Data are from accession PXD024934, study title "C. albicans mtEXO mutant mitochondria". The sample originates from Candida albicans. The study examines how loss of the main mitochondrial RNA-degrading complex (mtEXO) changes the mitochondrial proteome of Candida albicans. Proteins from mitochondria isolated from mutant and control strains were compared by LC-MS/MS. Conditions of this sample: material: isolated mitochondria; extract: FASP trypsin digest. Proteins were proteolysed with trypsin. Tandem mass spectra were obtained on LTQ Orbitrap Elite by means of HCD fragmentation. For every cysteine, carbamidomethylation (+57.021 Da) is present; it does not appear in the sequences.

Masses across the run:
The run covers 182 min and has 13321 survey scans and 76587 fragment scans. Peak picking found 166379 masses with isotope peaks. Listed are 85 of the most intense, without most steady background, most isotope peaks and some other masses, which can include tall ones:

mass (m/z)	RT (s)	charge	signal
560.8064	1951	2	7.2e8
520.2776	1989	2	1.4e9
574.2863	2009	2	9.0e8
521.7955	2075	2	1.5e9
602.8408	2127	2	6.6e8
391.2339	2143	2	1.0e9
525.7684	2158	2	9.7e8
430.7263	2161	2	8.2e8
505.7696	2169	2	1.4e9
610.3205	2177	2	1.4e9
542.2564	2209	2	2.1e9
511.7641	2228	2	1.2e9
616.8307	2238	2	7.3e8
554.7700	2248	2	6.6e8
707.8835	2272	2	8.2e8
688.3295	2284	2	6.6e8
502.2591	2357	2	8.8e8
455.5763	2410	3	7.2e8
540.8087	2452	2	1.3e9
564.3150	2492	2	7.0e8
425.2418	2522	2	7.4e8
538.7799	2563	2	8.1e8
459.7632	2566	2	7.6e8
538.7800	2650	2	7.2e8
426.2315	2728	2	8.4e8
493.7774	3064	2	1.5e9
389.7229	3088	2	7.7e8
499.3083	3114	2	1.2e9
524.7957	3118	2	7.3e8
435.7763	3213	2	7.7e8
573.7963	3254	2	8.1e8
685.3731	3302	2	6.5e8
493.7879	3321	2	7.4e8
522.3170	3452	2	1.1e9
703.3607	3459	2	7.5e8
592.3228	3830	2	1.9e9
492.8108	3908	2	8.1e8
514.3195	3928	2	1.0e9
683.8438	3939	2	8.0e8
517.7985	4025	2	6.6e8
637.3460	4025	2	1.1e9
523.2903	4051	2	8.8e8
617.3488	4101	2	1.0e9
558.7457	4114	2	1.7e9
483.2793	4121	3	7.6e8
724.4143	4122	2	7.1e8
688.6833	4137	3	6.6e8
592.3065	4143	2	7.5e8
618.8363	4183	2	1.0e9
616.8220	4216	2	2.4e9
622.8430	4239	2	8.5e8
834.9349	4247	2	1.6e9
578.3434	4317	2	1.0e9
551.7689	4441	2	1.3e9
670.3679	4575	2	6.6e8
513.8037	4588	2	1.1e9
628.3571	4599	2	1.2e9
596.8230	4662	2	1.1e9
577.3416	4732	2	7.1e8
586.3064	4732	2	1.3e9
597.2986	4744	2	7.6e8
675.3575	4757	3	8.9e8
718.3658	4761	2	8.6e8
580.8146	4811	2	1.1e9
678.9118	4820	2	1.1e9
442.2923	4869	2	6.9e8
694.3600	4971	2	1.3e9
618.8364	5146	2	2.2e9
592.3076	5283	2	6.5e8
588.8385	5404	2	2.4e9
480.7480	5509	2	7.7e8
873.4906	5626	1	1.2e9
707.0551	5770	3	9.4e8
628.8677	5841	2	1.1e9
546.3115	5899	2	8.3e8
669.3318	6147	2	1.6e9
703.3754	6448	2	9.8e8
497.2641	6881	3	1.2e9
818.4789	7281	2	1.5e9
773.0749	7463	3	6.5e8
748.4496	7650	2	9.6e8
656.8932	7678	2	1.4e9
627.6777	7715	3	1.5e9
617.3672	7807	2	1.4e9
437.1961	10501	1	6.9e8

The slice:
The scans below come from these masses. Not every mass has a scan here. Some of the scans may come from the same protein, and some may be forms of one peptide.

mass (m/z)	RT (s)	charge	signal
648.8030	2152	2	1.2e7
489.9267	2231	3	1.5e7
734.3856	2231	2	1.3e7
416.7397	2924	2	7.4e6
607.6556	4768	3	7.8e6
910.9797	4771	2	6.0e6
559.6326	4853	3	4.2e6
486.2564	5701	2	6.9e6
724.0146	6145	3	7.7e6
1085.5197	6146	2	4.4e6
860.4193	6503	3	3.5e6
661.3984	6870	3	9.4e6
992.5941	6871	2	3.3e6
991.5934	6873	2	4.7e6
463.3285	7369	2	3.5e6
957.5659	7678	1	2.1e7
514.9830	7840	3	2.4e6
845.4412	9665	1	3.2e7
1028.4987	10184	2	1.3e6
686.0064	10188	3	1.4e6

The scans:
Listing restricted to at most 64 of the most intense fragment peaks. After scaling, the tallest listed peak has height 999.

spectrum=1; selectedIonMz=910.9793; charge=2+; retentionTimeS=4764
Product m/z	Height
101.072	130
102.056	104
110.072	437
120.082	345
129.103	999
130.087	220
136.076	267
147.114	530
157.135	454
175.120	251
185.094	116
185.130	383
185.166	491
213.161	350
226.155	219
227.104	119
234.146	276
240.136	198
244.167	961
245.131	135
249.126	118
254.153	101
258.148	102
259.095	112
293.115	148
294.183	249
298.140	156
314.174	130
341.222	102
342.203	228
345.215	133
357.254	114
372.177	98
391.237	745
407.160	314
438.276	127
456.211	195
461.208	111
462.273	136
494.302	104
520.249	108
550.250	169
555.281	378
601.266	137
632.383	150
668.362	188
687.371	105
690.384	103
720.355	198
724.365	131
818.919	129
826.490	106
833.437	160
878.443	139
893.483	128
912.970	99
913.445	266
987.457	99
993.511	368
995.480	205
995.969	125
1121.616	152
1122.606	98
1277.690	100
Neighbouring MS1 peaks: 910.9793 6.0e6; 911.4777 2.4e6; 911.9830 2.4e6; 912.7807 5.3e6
Assignments: y1 (147.11), y2 (244.17), y3 (345.22), y8 (993.51), y9 (1121.62), y11 (1277.69), y14++ (818.92), b2 (185.13), b3 (314.17), y1-H2O (129.10), y1-NH3 (130.09), y2-H2O (226.16), y7-H2O (878.44), a2 (157.14), internal TGV-H2O (240.14), internal TGV (258.15), internal IEE (372.18), Imm-Q (101.07), Imm-E (102.06), Imm-F (120.08)
Likeliest peptide: AIEETGVKPFEFQTPK (confidence 0.99)
Protein: Uncharacterized protein (CAALFM_C205980CA, A0A1D8PHJ4)

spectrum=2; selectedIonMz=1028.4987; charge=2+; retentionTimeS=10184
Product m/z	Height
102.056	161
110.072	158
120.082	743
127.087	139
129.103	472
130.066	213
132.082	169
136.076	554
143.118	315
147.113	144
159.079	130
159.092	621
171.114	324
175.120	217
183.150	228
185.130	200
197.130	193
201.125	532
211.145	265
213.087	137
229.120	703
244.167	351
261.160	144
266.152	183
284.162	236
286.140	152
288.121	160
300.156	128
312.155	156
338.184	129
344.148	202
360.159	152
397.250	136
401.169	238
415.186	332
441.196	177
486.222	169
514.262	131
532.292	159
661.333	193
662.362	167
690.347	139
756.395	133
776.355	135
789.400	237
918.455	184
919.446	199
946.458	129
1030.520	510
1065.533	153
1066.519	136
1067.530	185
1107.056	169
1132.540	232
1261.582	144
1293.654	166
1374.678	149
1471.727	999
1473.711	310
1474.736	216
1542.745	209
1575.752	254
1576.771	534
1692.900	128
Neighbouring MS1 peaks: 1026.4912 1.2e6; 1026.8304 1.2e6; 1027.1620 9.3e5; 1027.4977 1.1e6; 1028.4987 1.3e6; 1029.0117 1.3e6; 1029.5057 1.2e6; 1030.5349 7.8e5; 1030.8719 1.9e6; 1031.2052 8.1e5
Assignments: y1 (175.12), y5 (532.29), y6 (661.33), y7 (776.36), y9 (946.46), y10 (1132.54), y11 (1261.58), y12 (1374.68), y13 (1471.73), y14 (1542.75), b2 (171.11), b3 (286.14), b4 (401.17), a2 (143.12), internal DLA (300.16), internal DDL (344.15), internal DDLA (415.19), Imm-E (102.06), Imm-W (159.09)
Likeliest peptide: AVDDLAPLEWAVDEVSNGR (confidence 0.90)
Protein: Uncharacterized protein (CAALFM_C205980CA, A0A1D8PHJ4)

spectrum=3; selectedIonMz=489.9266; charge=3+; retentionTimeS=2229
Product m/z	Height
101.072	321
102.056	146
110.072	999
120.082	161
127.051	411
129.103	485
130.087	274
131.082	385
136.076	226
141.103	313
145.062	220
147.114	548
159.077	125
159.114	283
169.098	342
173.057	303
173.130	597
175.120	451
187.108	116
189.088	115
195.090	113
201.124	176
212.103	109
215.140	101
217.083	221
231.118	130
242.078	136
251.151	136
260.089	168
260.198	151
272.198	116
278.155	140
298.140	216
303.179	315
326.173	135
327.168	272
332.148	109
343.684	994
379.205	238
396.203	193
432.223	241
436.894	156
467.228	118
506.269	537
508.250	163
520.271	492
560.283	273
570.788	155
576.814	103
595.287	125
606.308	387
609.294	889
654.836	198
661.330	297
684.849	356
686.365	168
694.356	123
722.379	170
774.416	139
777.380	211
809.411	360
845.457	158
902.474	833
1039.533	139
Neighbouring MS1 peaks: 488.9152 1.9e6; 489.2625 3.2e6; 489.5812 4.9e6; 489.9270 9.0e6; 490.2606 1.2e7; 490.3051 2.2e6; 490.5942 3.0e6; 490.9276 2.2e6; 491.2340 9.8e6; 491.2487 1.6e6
Assignments: y1 (175.12), y2 (303.18), y3 (432.22), y4 (560.28), y5 (661.33), y6 (774.42), y7 (845.46), y8 (902.47), y9 (1039.53), y9++ (520.27), y10++ (576.81), y12++ (684.85), b2 (187.11), b7 (694.36), b2-H2O (169.10), b3-H2O (298.14), a2 (159.11), internal SELH (467.23), Imm-Q (101.07), Imm-E (102.06), Imm-H (110.07)
Likeliest peptide: VSELHGALTQEQR (confidence 0.99)
Protein: ATP-dependent RNA helicase DRS1 (DRS1, Q5ACK7)

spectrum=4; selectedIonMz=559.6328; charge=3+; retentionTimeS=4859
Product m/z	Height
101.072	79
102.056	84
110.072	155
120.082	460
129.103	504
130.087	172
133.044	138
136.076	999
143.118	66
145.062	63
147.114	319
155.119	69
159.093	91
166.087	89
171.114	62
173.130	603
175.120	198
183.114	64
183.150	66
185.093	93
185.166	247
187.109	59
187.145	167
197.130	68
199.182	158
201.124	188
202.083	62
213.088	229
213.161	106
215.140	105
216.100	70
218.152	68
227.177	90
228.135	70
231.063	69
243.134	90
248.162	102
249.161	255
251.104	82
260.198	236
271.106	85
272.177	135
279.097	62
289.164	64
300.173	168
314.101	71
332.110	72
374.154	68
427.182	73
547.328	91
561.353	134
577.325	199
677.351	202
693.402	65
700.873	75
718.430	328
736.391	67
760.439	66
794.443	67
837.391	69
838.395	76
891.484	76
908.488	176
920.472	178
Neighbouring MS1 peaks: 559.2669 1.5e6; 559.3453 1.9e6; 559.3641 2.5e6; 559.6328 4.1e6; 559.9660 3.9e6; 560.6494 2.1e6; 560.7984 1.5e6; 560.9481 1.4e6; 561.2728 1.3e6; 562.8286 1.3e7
Assignments: y1 (147.11), y12++ (700.87), y1-H2O (129.10), y1-NH3 (130.09), a2 (249.16), Imm-E (102.06), Imm-Y (136.08)
Likeliest peptide: IYPDVDEELNTIKK (confidence 0.60)
Protein: Uncharacterized protein (CAALFM_C402330CA, Q5AF36), if the peptide is right

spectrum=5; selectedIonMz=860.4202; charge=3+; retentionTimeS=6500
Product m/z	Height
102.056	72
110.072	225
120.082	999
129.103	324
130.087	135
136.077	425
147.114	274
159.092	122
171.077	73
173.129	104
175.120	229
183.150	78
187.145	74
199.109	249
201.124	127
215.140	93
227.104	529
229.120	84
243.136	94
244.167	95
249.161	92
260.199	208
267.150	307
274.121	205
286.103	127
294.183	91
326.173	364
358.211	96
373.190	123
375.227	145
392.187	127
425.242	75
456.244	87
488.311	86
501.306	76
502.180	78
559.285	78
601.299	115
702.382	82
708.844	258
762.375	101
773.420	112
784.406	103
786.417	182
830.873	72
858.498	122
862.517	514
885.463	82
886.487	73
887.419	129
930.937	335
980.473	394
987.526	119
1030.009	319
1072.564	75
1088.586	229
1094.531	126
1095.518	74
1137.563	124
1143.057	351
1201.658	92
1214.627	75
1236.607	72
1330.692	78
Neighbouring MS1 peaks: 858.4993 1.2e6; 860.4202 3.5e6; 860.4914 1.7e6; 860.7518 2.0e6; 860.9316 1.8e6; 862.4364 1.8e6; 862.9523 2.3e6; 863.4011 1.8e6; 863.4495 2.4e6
Assignments: y1 (175.12), y5 (559.29), y7 (786.42), y12++ (708.84), y14++ (830.87), y15++ (887.42), y16++ (930.94), y17++ (980.47), y18++ (1030.01), y19++ (1094.53), y20++ (1143.06), y20+++ (762.38), a2 (267.15), internal PEV (326.17), internal PEVV (425.24), Imm-E (102.06), Imm-F (120.08)
Likeliest peptide: FFPEVVSLEDTREEDNISPAER (confidence 0.99)
Protein: Uncharacterized protein (CAALFM_C205980CA, A0A1D8PHJ4)

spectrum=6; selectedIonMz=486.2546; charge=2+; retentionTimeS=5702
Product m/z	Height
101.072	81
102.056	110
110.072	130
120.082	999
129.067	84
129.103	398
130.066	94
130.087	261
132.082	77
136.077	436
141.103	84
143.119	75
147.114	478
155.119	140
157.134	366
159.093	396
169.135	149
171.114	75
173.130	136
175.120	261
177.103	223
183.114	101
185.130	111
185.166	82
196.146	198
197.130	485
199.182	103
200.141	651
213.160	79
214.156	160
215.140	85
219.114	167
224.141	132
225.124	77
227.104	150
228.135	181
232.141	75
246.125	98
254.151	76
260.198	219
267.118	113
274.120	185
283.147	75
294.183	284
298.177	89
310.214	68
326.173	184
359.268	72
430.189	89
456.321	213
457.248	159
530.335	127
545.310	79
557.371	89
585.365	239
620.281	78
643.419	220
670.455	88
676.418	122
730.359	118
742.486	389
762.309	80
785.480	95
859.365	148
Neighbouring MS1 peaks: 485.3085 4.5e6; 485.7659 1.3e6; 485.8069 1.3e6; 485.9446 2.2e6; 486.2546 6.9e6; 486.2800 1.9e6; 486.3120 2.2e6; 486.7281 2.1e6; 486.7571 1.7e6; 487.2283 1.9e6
Assignments: y1 (147.11), y2 (294.18), y3 (457.25), y5 (730.36), y1-H2O (129.10), y1-NH3 (130.09), b2-H2O (224.14), b2-NH3 (225.12), a1 (101.07), a2 (214.16), Imm-F (120.08), Imm-Y (136.08), Imm-W (159.09)
Likeliest peptide: QLSWYFK (confidence 0.95)
Protein: Uncharacterized protein (CAALFM_C205980CA, A0A1D8PHJ4)

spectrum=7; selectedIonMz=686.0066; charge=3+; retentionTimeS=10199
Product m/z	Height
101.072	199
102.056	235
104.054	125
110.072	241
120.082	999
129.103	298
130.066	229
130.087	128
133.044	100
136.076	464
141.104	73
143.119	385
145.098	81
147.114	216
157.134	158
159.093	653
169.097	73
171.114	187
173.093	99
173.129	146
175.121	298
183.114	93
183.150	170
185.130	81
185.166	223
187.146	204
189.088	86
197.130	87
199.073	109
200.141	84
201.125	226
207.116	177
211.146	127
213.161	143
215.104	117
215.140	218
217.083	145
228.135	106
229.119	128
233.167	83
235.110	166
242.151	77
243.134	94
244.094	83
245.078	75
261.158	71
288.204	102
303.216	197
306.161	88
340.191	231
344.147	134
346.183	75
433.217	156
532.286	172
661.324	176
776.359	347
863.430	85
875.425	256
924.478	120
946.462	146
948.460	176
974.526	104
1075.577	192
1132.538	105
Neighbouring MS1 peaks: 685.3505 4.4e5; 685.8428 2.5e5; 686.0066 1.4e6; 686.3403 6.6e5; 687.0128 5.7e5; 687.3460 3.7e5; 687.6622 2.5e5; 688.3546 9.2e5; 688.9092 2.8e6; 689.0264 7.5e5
The same neutral mass as scan 2, in a different charge state and at about the same time. Shared peaks include that scan's b2, y1, y5, y6, y7, y9 and y10.
Assignments: y1 (175.12), y3 (346.18), y4 (433.22), y5 (532.29), y6 (661.32), y7 (776.36), y8 (875.43), y9 (946.46), y10 (1132.54), b2 (171.11), b9 (924.48), a2 (143.12), internal DDL (344.15), Imm-E (102.06), Imm-W (159.09)
Likeliest peptide: AVDDLAPLEWAVDEVSNGR (confidence 0.99)
Protein: Uncharacterized protein (CAALFM_C205980CA, A0A1D8PHJ4)

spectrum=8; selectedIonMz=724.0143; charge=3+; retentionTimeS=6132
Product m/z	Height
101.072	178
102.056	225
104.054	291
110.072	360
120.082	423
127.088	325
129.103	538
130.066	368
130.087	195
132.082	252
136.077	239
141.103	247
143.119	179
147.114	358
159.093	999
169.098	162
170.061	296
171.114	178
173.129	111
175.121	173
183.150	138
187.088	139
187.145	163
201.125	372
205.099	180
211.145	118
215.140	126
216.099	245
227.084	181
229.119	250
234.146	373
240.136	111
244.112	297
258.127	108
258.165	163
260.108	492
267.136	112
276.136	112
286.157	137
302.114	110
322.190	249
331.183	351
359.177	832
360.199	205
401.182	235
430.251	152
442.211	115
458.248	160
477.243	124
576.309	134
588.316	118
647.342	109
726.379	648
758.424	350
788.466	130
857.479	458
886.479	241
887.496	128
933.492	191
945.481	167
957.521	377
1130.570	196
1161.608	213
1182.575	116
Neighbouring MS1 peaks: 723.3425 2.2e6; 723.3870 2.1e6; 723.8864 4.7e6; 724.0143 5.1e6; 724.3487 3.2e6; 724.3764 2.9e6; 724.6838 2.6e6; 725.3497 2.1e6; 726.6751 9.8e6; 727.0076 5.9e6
Assignments: y1 (147.11), y2 (234.15), y5 (576.31), y6 (647.34), y8 (857.48), b2 (244.11), y1-H2O (129.10), y1-NH3 (130.09), Imm-Q (101.07), Imm-E (102.06), Imm-H (110.07), Imm-F (120.08), Imm-W (159.09)
Likeliest peptide: WGIENEGDFHQPLANLDSK (confidence 0.90)
Protein: Uncharacterized protein (CAALFM_C205980CA, A0A1D8PHJ4)

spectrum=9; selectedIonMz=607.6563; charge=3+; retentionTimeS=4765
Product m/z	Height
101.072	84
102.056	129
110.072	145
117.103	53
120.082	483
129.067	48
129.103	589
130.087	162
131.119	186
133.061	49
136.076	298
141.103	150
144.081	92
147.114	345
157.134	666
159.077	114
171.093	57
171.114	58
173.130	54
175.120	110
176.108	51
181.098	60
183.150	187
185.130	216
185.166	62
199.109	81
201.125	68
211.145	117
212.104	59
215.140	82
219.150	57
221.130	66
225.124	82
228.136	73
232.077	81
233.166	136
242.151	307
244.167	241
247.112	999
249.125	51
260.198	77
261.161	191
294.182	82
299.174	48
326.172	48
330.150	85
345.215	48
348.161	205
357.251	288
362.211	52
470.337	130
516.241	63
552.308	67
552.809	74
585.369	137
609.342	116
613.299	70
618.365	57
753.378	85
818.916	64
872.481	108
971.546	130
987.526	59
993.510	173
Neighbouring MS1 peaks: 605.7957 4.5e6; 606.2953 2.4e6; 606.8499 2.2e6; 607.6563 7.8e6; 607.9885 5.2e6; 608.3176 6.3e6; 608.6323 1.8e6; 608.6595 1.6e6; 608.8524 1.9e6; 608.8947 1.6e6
The same neutral mass as scan 1, at another charge and at about the same time. Recurring here: that scan's b2, y1, y2, y3, y8 and y14++.
Assignments: y1 (147.11), y2 (244.17), y3 (345.22), y8 (993.51), y14++ (818.92), b2 (185.13), y1-H2O (129.10), y1-NH3 (130.09), y4-H2O++ (228.14), a2 (157.13), Imm-Q (101.07), Imm-E (102.06), Imm-F (120.08)
Likeliest peptide: AIEETGVKPFEFQTPK (confidence 0.90)
Protein: Uncharacterized protein (CAALFM_C205980CA, A0A1D8PHJ4)
Probably mixed in: LQVTADDIPLK, charge 2, m/z 606.85; its peaks: b2 (242.15), y2 (260.20), y3 (357.25), y4 (470.34), y8 (872.48), y9 (971.55)

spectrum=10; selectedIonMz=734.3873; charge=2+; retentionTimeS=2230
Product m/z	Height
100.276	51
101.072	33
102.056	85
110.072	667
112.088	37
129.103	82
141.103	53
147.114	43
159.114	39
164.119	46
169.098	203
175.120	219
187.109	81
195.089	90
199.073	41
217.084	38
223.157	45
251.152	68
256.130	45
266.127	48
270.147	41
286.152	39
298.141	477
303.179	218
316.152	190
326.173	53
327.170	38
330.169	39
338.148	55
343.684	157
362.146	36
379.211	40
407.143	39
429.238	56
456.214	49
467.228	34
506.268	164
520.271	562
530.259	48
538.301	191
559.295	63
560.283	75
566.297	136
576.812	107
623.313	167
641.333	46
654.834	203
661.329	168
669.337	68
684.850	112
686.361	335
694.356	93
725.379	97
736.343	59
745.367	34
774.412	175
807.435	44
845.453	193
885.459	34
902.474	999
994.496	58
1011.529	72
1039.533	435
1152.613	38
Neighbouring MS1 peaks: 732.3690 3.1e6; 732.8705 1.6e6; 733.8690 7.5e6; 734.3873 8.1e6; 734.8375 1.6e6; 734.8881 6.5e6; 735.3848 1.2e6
The same neutral mass as scan 3, at another charge and at about the same time. Recurring here: scan 3's y5, y6, y7, y8, y9, y9++, y10++ and y12++.
Assignments: y1 (175.12), y2 (303.18), y4 (560.28), y5 (661.33), y6 (774.41), y7 (845.45), y8 (902.47), y9 (1039.53), y9++ (520.27), y10 (1152.61), y10++ (576.81), y11++ (641.33), y12++ (684.85), b2 (187.11), b3 (316.15), b4 (429.24), b5 (566.30), b6 (623.31), b7 (694.36), b8 (807.44), y2-NH3 (286.15), b2-H2O (169.10), b3-H2O (298.14), a2 (159.11), a5 (538.30), p-H2O++ (725.38), internal HG (195.09), internal SE-H2O (199.07), internal SE (217.08), internal LH-CO (223.16), internal LH (251.15), internal HGA (266.13), internal SEL (330.17), internal LHGA (379.21), internal SELH (467.23), Imm-Q (101.07), Imm-E (102.06), Imm-H (110.07), Imm-R-NH3 (112.09)
Likeliest peptide: VSELHGALTQEQR (confidence 0.99)
Protein: ATP-dependent RNA helicase DRS1 (DRS1, Q5ACK7)

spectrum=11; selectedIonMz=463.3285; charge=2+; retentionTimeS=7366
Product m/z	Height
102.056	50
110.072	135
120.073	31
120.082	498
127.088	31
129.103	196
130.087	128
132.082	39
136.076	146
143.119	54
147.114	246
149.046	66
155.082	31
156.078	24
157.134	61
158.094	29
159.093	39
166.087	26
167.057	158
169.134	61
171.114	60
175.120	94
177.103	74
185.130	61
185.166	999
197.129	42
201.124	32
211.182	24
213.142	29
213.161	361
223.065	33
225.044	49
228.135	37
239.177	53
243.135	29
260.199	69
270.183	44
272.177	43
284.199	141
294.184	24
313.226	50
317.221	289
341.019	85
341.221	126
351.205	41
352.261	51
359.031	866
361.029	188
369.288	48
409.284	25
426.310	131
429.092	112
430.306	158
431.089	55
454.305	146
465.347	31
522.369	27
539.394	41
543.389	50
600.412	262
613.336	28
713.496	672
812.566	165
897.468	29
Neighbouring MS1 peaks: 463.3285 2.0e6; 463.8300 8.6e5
Assignments: y1 (147.11), y2 (260.20), y3 (317.22), y4 (430.31), y5 (543.39), y6 (600.41), y7 (713.50), y8 (812.57), b2 (213.16), y1-H2O (129.10), y1-NH3 (130.09), a2 (185.17), internal LG-CO (143.12), internal LG (171.11), internal VLG (270.18), internal LGL (284.20), internal GLLG (341.22)
Likeliest peptide: IVLGLLGLK (confidence 0.99)
Protein: ATP-dependent RNA helicase DRS1 (DRS1, Q5ACK7)

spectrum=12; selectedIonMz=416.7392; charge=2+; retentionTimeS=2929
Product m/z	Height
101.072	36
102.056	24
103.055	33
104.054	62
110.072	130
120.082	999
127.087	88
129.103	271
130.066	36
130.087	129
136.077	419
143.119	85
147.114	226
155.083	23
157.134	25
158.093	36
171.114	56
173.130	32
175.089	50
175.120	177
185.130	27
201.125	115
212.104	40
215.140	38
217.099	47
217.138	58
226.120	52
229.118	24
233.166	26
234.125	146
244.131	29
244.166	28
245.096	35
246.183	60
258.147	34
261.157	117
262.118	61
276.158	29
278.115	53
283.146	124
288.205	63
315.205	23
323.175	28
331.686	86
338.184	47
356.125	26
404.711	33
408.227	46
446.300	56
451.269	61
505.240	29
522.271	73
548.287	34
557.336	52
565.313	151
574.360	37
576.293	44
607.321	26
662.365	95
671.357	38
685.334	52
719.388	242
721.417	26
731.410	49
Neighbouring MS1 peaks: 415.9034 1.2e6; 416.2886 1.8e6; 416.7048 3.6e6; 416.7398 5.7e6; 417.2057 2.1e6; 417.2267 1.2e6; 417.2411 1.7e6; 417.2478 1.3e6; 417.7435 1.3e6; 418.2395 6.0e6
Assignments: y1 (175.12), y2 (338.18), y3 (451.27), y4 (565.31), y5 (662.37), y5++ (331.69), y6 (719.39), b2 (171.11), y1-NH3 (158.09), y4-NH3 (548.29), y5-NH3++ (323.18), a2 (143.12), p-NH3++ (408.23), Imm-Y (136.08)
Likeliest peptide: IGPNLYR (confidence 0.99)
Protein: Uncharacterized protein (CAALFM_C205980CA, A0A1D8PHJ4)

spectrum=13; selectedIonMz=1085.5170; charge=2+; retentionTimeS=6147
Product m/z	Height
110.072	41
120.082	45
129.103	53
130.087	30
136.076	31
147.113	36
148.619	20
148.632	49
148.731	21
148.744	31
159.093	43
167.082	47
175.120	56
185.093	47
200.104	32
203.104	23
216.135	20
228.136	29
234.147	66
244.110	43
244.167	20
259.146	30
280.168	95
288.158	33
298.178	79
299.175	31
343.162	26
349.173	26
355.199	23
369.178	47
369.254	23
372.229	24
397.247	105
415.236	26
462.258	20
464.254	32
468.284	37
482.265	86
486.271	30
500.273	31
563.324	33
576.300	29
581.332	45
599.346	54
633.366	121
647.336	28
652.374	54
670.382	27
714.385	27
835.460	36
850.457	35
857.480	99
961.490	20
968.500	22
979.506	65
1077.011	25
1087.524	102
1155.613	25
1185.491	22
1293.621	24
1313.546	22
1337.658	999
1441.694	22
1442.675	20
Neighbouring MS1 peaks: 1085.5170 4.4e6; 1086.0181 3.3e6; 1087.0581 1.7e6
The same neutral mass as scan 8, in a different charge state and at about the same time. The peaks in common include that scan's b2, y1, y2, y5, y6 and y8.
Assignments: y1 (147.11), y2 (234.15), y3 (349.17), y4 (462.26), y5 (576.30), y6 (647.34), y8 (857.48), y13 (1441.69), b2 (244.11), b10 (1185.49), b11 (1313.55), y1-H2O (129.10), y1-NH3 (130.09), y2-H2O (216.14), y9-NH3 (968.50), p-NH3++ (1077.01), Imm-H (110.07), Imm-F (120.08), Imm-W (159.09)
Likeliest peptide: WGIENEGDFHQPLANLDSK (confidence 0.99)
Protein: Uncharacterized protein (CAALFM_C205980CA, A0A1D8PHJ4)

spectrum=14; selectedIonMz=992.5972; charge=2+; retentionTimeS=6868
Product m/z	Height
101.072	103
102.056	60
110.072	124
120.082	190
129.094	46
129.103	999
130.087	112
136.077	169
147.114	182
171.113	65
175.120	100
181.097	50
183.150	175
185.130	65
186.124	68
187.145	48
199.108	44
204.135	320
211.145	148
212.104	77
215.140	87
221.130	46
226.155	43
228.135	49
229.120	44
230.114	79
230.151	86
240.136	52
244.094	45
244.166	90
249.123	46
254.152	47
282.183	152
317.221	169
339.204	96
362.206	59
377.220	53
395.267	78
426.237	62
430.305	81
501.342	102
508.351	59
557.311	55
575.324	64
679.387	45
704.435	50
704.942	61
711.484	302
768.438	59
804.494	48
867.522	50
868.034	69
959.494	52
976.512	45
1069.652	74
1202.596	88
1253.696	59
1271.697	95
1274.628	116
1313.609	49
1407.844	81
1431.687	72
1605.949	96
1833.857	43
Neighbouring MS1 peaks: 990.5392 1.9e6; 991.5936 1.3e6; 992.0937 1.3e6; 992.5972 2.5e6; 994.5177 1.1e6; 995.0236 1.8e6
Assignments: y1 (147.11), y2 (204.14), y3 (317.22), y4 (430.31), y5 (501.34), y7 (711.48), y11 (1069.65), y14 (1407.84), y14++ (704.44), y16 (1605.95), y17++ (867.52), b2 (249.12), b3 (377.22), b5 (575.32), b12 (1271.70), y1-H2O (129.10), y1-NH3 (130.09), y2-H2O (186.12), b5-H2O (557.31), b7-NH3 (768.44), b12-H2O (1253.70), a2 (221.13), internal PIA (282.18), internal PIQ (339.20), internal IPIA (395.27), internal PIQS (426.24), internal PIALL (508.35), Imm-Q (101.07), Imm-F (120.08), y14++ isotope (704.94)
Likeliest peptide: FTKPTPIQSASIPIALLGK as its M+2 isotope (confidence 0.99)
Protein: ATP-dependent RNA helicase DRS1 (DRS1, Q5ACK7)

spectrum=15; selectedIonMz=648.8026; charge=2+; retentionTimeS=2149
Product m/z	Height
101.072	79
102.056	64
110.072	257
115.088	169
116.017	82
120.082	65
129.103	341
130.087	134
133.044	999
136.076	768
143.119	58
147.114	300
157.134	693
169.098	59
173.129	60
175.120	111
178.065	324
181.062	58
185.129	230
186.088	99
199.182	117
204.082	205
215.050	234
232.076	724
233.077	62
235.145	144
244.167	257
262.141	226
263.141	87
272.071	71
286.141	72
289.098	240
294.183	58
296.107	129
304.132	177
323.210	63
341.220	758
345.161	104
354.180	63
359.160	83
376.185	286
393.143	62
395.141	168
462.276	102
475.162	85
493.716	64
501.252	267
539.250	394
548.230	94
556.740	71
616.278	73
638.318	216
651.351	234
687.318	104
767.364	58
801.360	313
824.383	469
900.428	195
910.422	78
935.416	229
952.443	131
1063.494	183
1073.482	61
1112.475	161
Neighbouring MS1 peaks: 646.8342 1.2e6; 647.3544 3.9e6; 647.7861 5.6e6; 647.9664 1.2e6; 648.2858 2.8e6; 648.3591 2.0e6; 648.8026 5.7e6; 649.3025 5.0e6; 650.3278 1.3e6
Assignments: y1 (147.11), y2 (262.14), y3 (376.19), y4 (539.25), y5 (638.32), y6 (767.36), y7 (824.38), y8 (952.44), y9 (1112.48), y9++ (556.74), b2 (185.13), b3 (345.16), y1-H2O (129.10), y1-NH3 (130.09), y3-NH3 (359.16), y8-NH3 (935.42), y9-NH3++ (548.23), a2 (157.13), internal GEV (286.14), internal YND (393.14), internal CQGE (475.16), Imm-Q (101.07), Imm-E (102.06), Imm-C(cam) (133.04), Imm-Y (136.08)
Likeliest peptide: ALCQGEVYNDK (confidence 0.99)
Protein: Uncharacterized protein (CAALFM_C205980CA, A0A1D8PHJ4)
Probably mixed in: ACYVNADCPPK, charge 2, m/z 647.78; its peaks: b2 (232.08), y2 (244.17), y3 (341.22), b3 (395.14), y4 (501.25), y5 (616.28), y6 (687.32), y7 (801.36), y8 (900.43), y9 (1063.49)

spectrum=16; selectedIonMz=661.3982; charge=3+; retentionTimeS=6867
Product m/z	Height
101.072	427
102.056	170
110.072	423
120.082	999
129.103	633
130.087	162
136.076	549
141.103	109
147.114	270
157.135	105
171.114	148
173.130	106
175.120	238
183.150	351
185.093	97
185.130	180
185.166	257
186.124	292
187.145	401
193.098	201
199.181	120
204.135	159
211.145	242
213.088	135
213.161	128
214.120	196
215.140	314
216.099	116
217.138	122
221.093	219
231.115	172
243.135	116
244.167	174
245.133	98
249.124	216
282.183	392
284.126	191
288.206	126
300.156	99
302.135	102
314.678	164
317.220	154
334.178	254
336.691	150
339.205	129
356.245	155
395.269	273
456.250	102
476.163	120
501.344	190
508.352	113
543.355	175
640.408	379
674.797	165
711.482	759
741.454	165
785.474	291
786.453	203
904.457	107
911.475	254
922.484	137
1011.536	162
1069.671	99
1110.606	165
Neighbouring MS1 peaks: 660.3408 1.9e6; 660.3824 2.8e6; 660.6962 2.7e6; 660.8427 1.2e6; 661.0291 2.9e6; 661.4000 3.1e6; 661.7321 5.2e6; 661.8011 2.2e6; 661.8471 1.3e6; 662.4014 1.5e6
Assignments: y1 (147.11), y2 (204.14), y3 (317.22), y5 (501.34), y7 (711.48), y7++ (356.25), y11 (1069.67), b2 (249.12), b6++ (336.69), y1-H2O (129.10), y1-NH3 (130.09), y2-H2O (186.12), b2-H2O (231.12), internal PIA (282.18), internal PIQ (339.21), internal IPIA (395.27), internal PIALL (508.35), Imm-Q (101.07), Imm-F (120.08)
Likeliest peptide: FTKPTPIQSASIPIALLGK (confidence 0.90)
Protein: ATP-dependent RNA helicase DRS1 (DRS1, Q5ACK7)
Probably mixed in: GYLMLTPPSIVK, charge 2, m/z 659.88; its peaks: b2 (221.09), b3 (334.18), y5 (543.36), y6 (640.41), y7 (741.45)

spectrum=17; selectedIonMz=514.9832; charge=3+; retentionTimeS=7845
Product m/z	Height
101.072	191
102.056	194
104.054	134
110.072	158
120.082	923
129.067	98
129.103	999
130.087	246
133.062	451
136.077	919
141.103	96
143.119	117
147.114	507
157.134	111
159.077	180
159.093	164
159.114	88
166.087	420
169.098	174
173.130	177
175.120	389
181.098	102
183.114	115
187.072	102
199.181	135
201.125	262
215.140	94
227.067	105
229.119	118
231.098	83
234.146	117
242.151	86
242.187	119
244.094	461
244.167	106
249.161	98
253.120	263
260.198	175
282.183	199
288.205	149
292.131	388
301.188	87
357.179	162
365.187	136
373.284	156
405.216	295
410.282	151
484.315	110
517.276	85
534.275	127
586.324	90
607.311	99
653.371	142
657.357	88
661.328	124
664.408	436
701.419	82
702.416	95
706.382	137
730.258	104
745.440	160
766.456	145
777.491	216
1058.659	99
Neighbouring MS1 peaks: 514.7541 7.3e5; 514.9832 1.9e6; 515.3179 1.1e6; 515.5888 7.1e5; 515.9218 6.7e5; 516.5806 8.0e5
Assignments: y1 (147.11), y2 (260.20), y3 (373.28), y5 (664.41), y6 (777.49), y9 (1058.66), b2 (244.09), b3 (357.18), b6 (653.37), b7 (766.46), y1-H2O (129.10), y1-NH3 (130.09), y2-H2O (242.19), y4-NH3 (484.32), b2-NH3 (227.07), internal PAL (282.18), internal LYQ (405.22), internal LKPA (410.28), Imm-Q (101.07), Imm-Y (136.08)
Likeliest peptide: DQLKPALLYQLLK (confidence 0.99)
Protein: ATP-dependent RNA helicase DRS1 (DRS1, Q5ACK7)

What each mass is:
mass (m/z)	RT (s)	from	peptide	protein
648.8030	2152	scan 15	ALCQGEVYNDK	Uncharacterized protein (A0A1D8PHJ4)
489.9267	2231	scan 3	VSELHGALTQEQR	DRS1
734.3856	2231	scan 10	VSELHGALTQEQR	DRS1
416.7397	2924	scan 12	IGPNLYR	Uncharacterized protein (A0A1D8PHJ4)
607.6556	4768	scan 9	AIEETGVKPFEFQTPK	Uncharacterized protein (A0A1D8PHJ4)
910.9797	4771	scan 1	AIEETGVKPFEFQTPK	Uncharacterized protein (A0A1D8PHJ4)
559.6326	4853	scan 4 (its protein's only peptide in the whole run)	IYPDVDEELNTIKK (uncertain)	Uncharacterized protein (Q5AF36), if the peptide is right (rests on one peptide)
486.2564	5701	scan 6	QLSWYFK	Uncharacterized protein (A0A1D8PHJ4)
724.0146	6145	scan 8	WGIENEGDFHQPLANLDSK	Uncharacterized protein (A0A1D8PHJ4)
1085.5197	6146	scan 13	WGIENEGDFHQPLANLDSK	Uncharacterized protein (A0A1D8PHJ4)
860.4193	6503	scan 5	FFPEVVSLEDTREEDNISPAER	Uncharacterized protein (A0A1D8PHJ4)
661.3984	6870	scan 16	FTKPTPIQSASIPIALLGK	DRS1
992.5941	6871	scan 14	FTKPTPIQSASIPIALLGK as its M+2 isotope	DRS1
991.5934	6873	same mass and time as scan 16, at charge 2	FTKPTPIQSASIPIALLGK	DRS1
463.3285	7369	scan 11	IVLGLLGLK	DRS1
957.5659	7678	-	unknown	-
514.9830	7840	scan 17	DQLKPALLYQLLK	DRS1
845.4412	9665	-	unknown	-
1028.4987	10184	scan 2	AVDDLAPLEWAVDEVSNGR	Uncharacterized protein (A0A1D8PHJ4)
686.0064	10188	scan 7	AVDDLAPLEWAVDEVSNGR	Uncharacterized protein (A0A1D8PHJ4)

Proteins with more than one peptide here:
- Scans 1, 2, 5, 6, 7, 8, 9, 12, 13 and 15: 7 peptides of Uncharacterized protein (CAALFM_C205980CA, A0A1D8PHJ4). These scans cover residues 28-34, 82-100, 132-147, 174-221 and 292-302 of its 326 residues.
- Scans 3, 10, 11, 14, 16 and 17: 4 peptides of ATP-dependent RNA helicase DRS1 (DRS1, Q5ACK7). These scans cover residues 150-168, 358-370 and 391-412 of its 613 residues.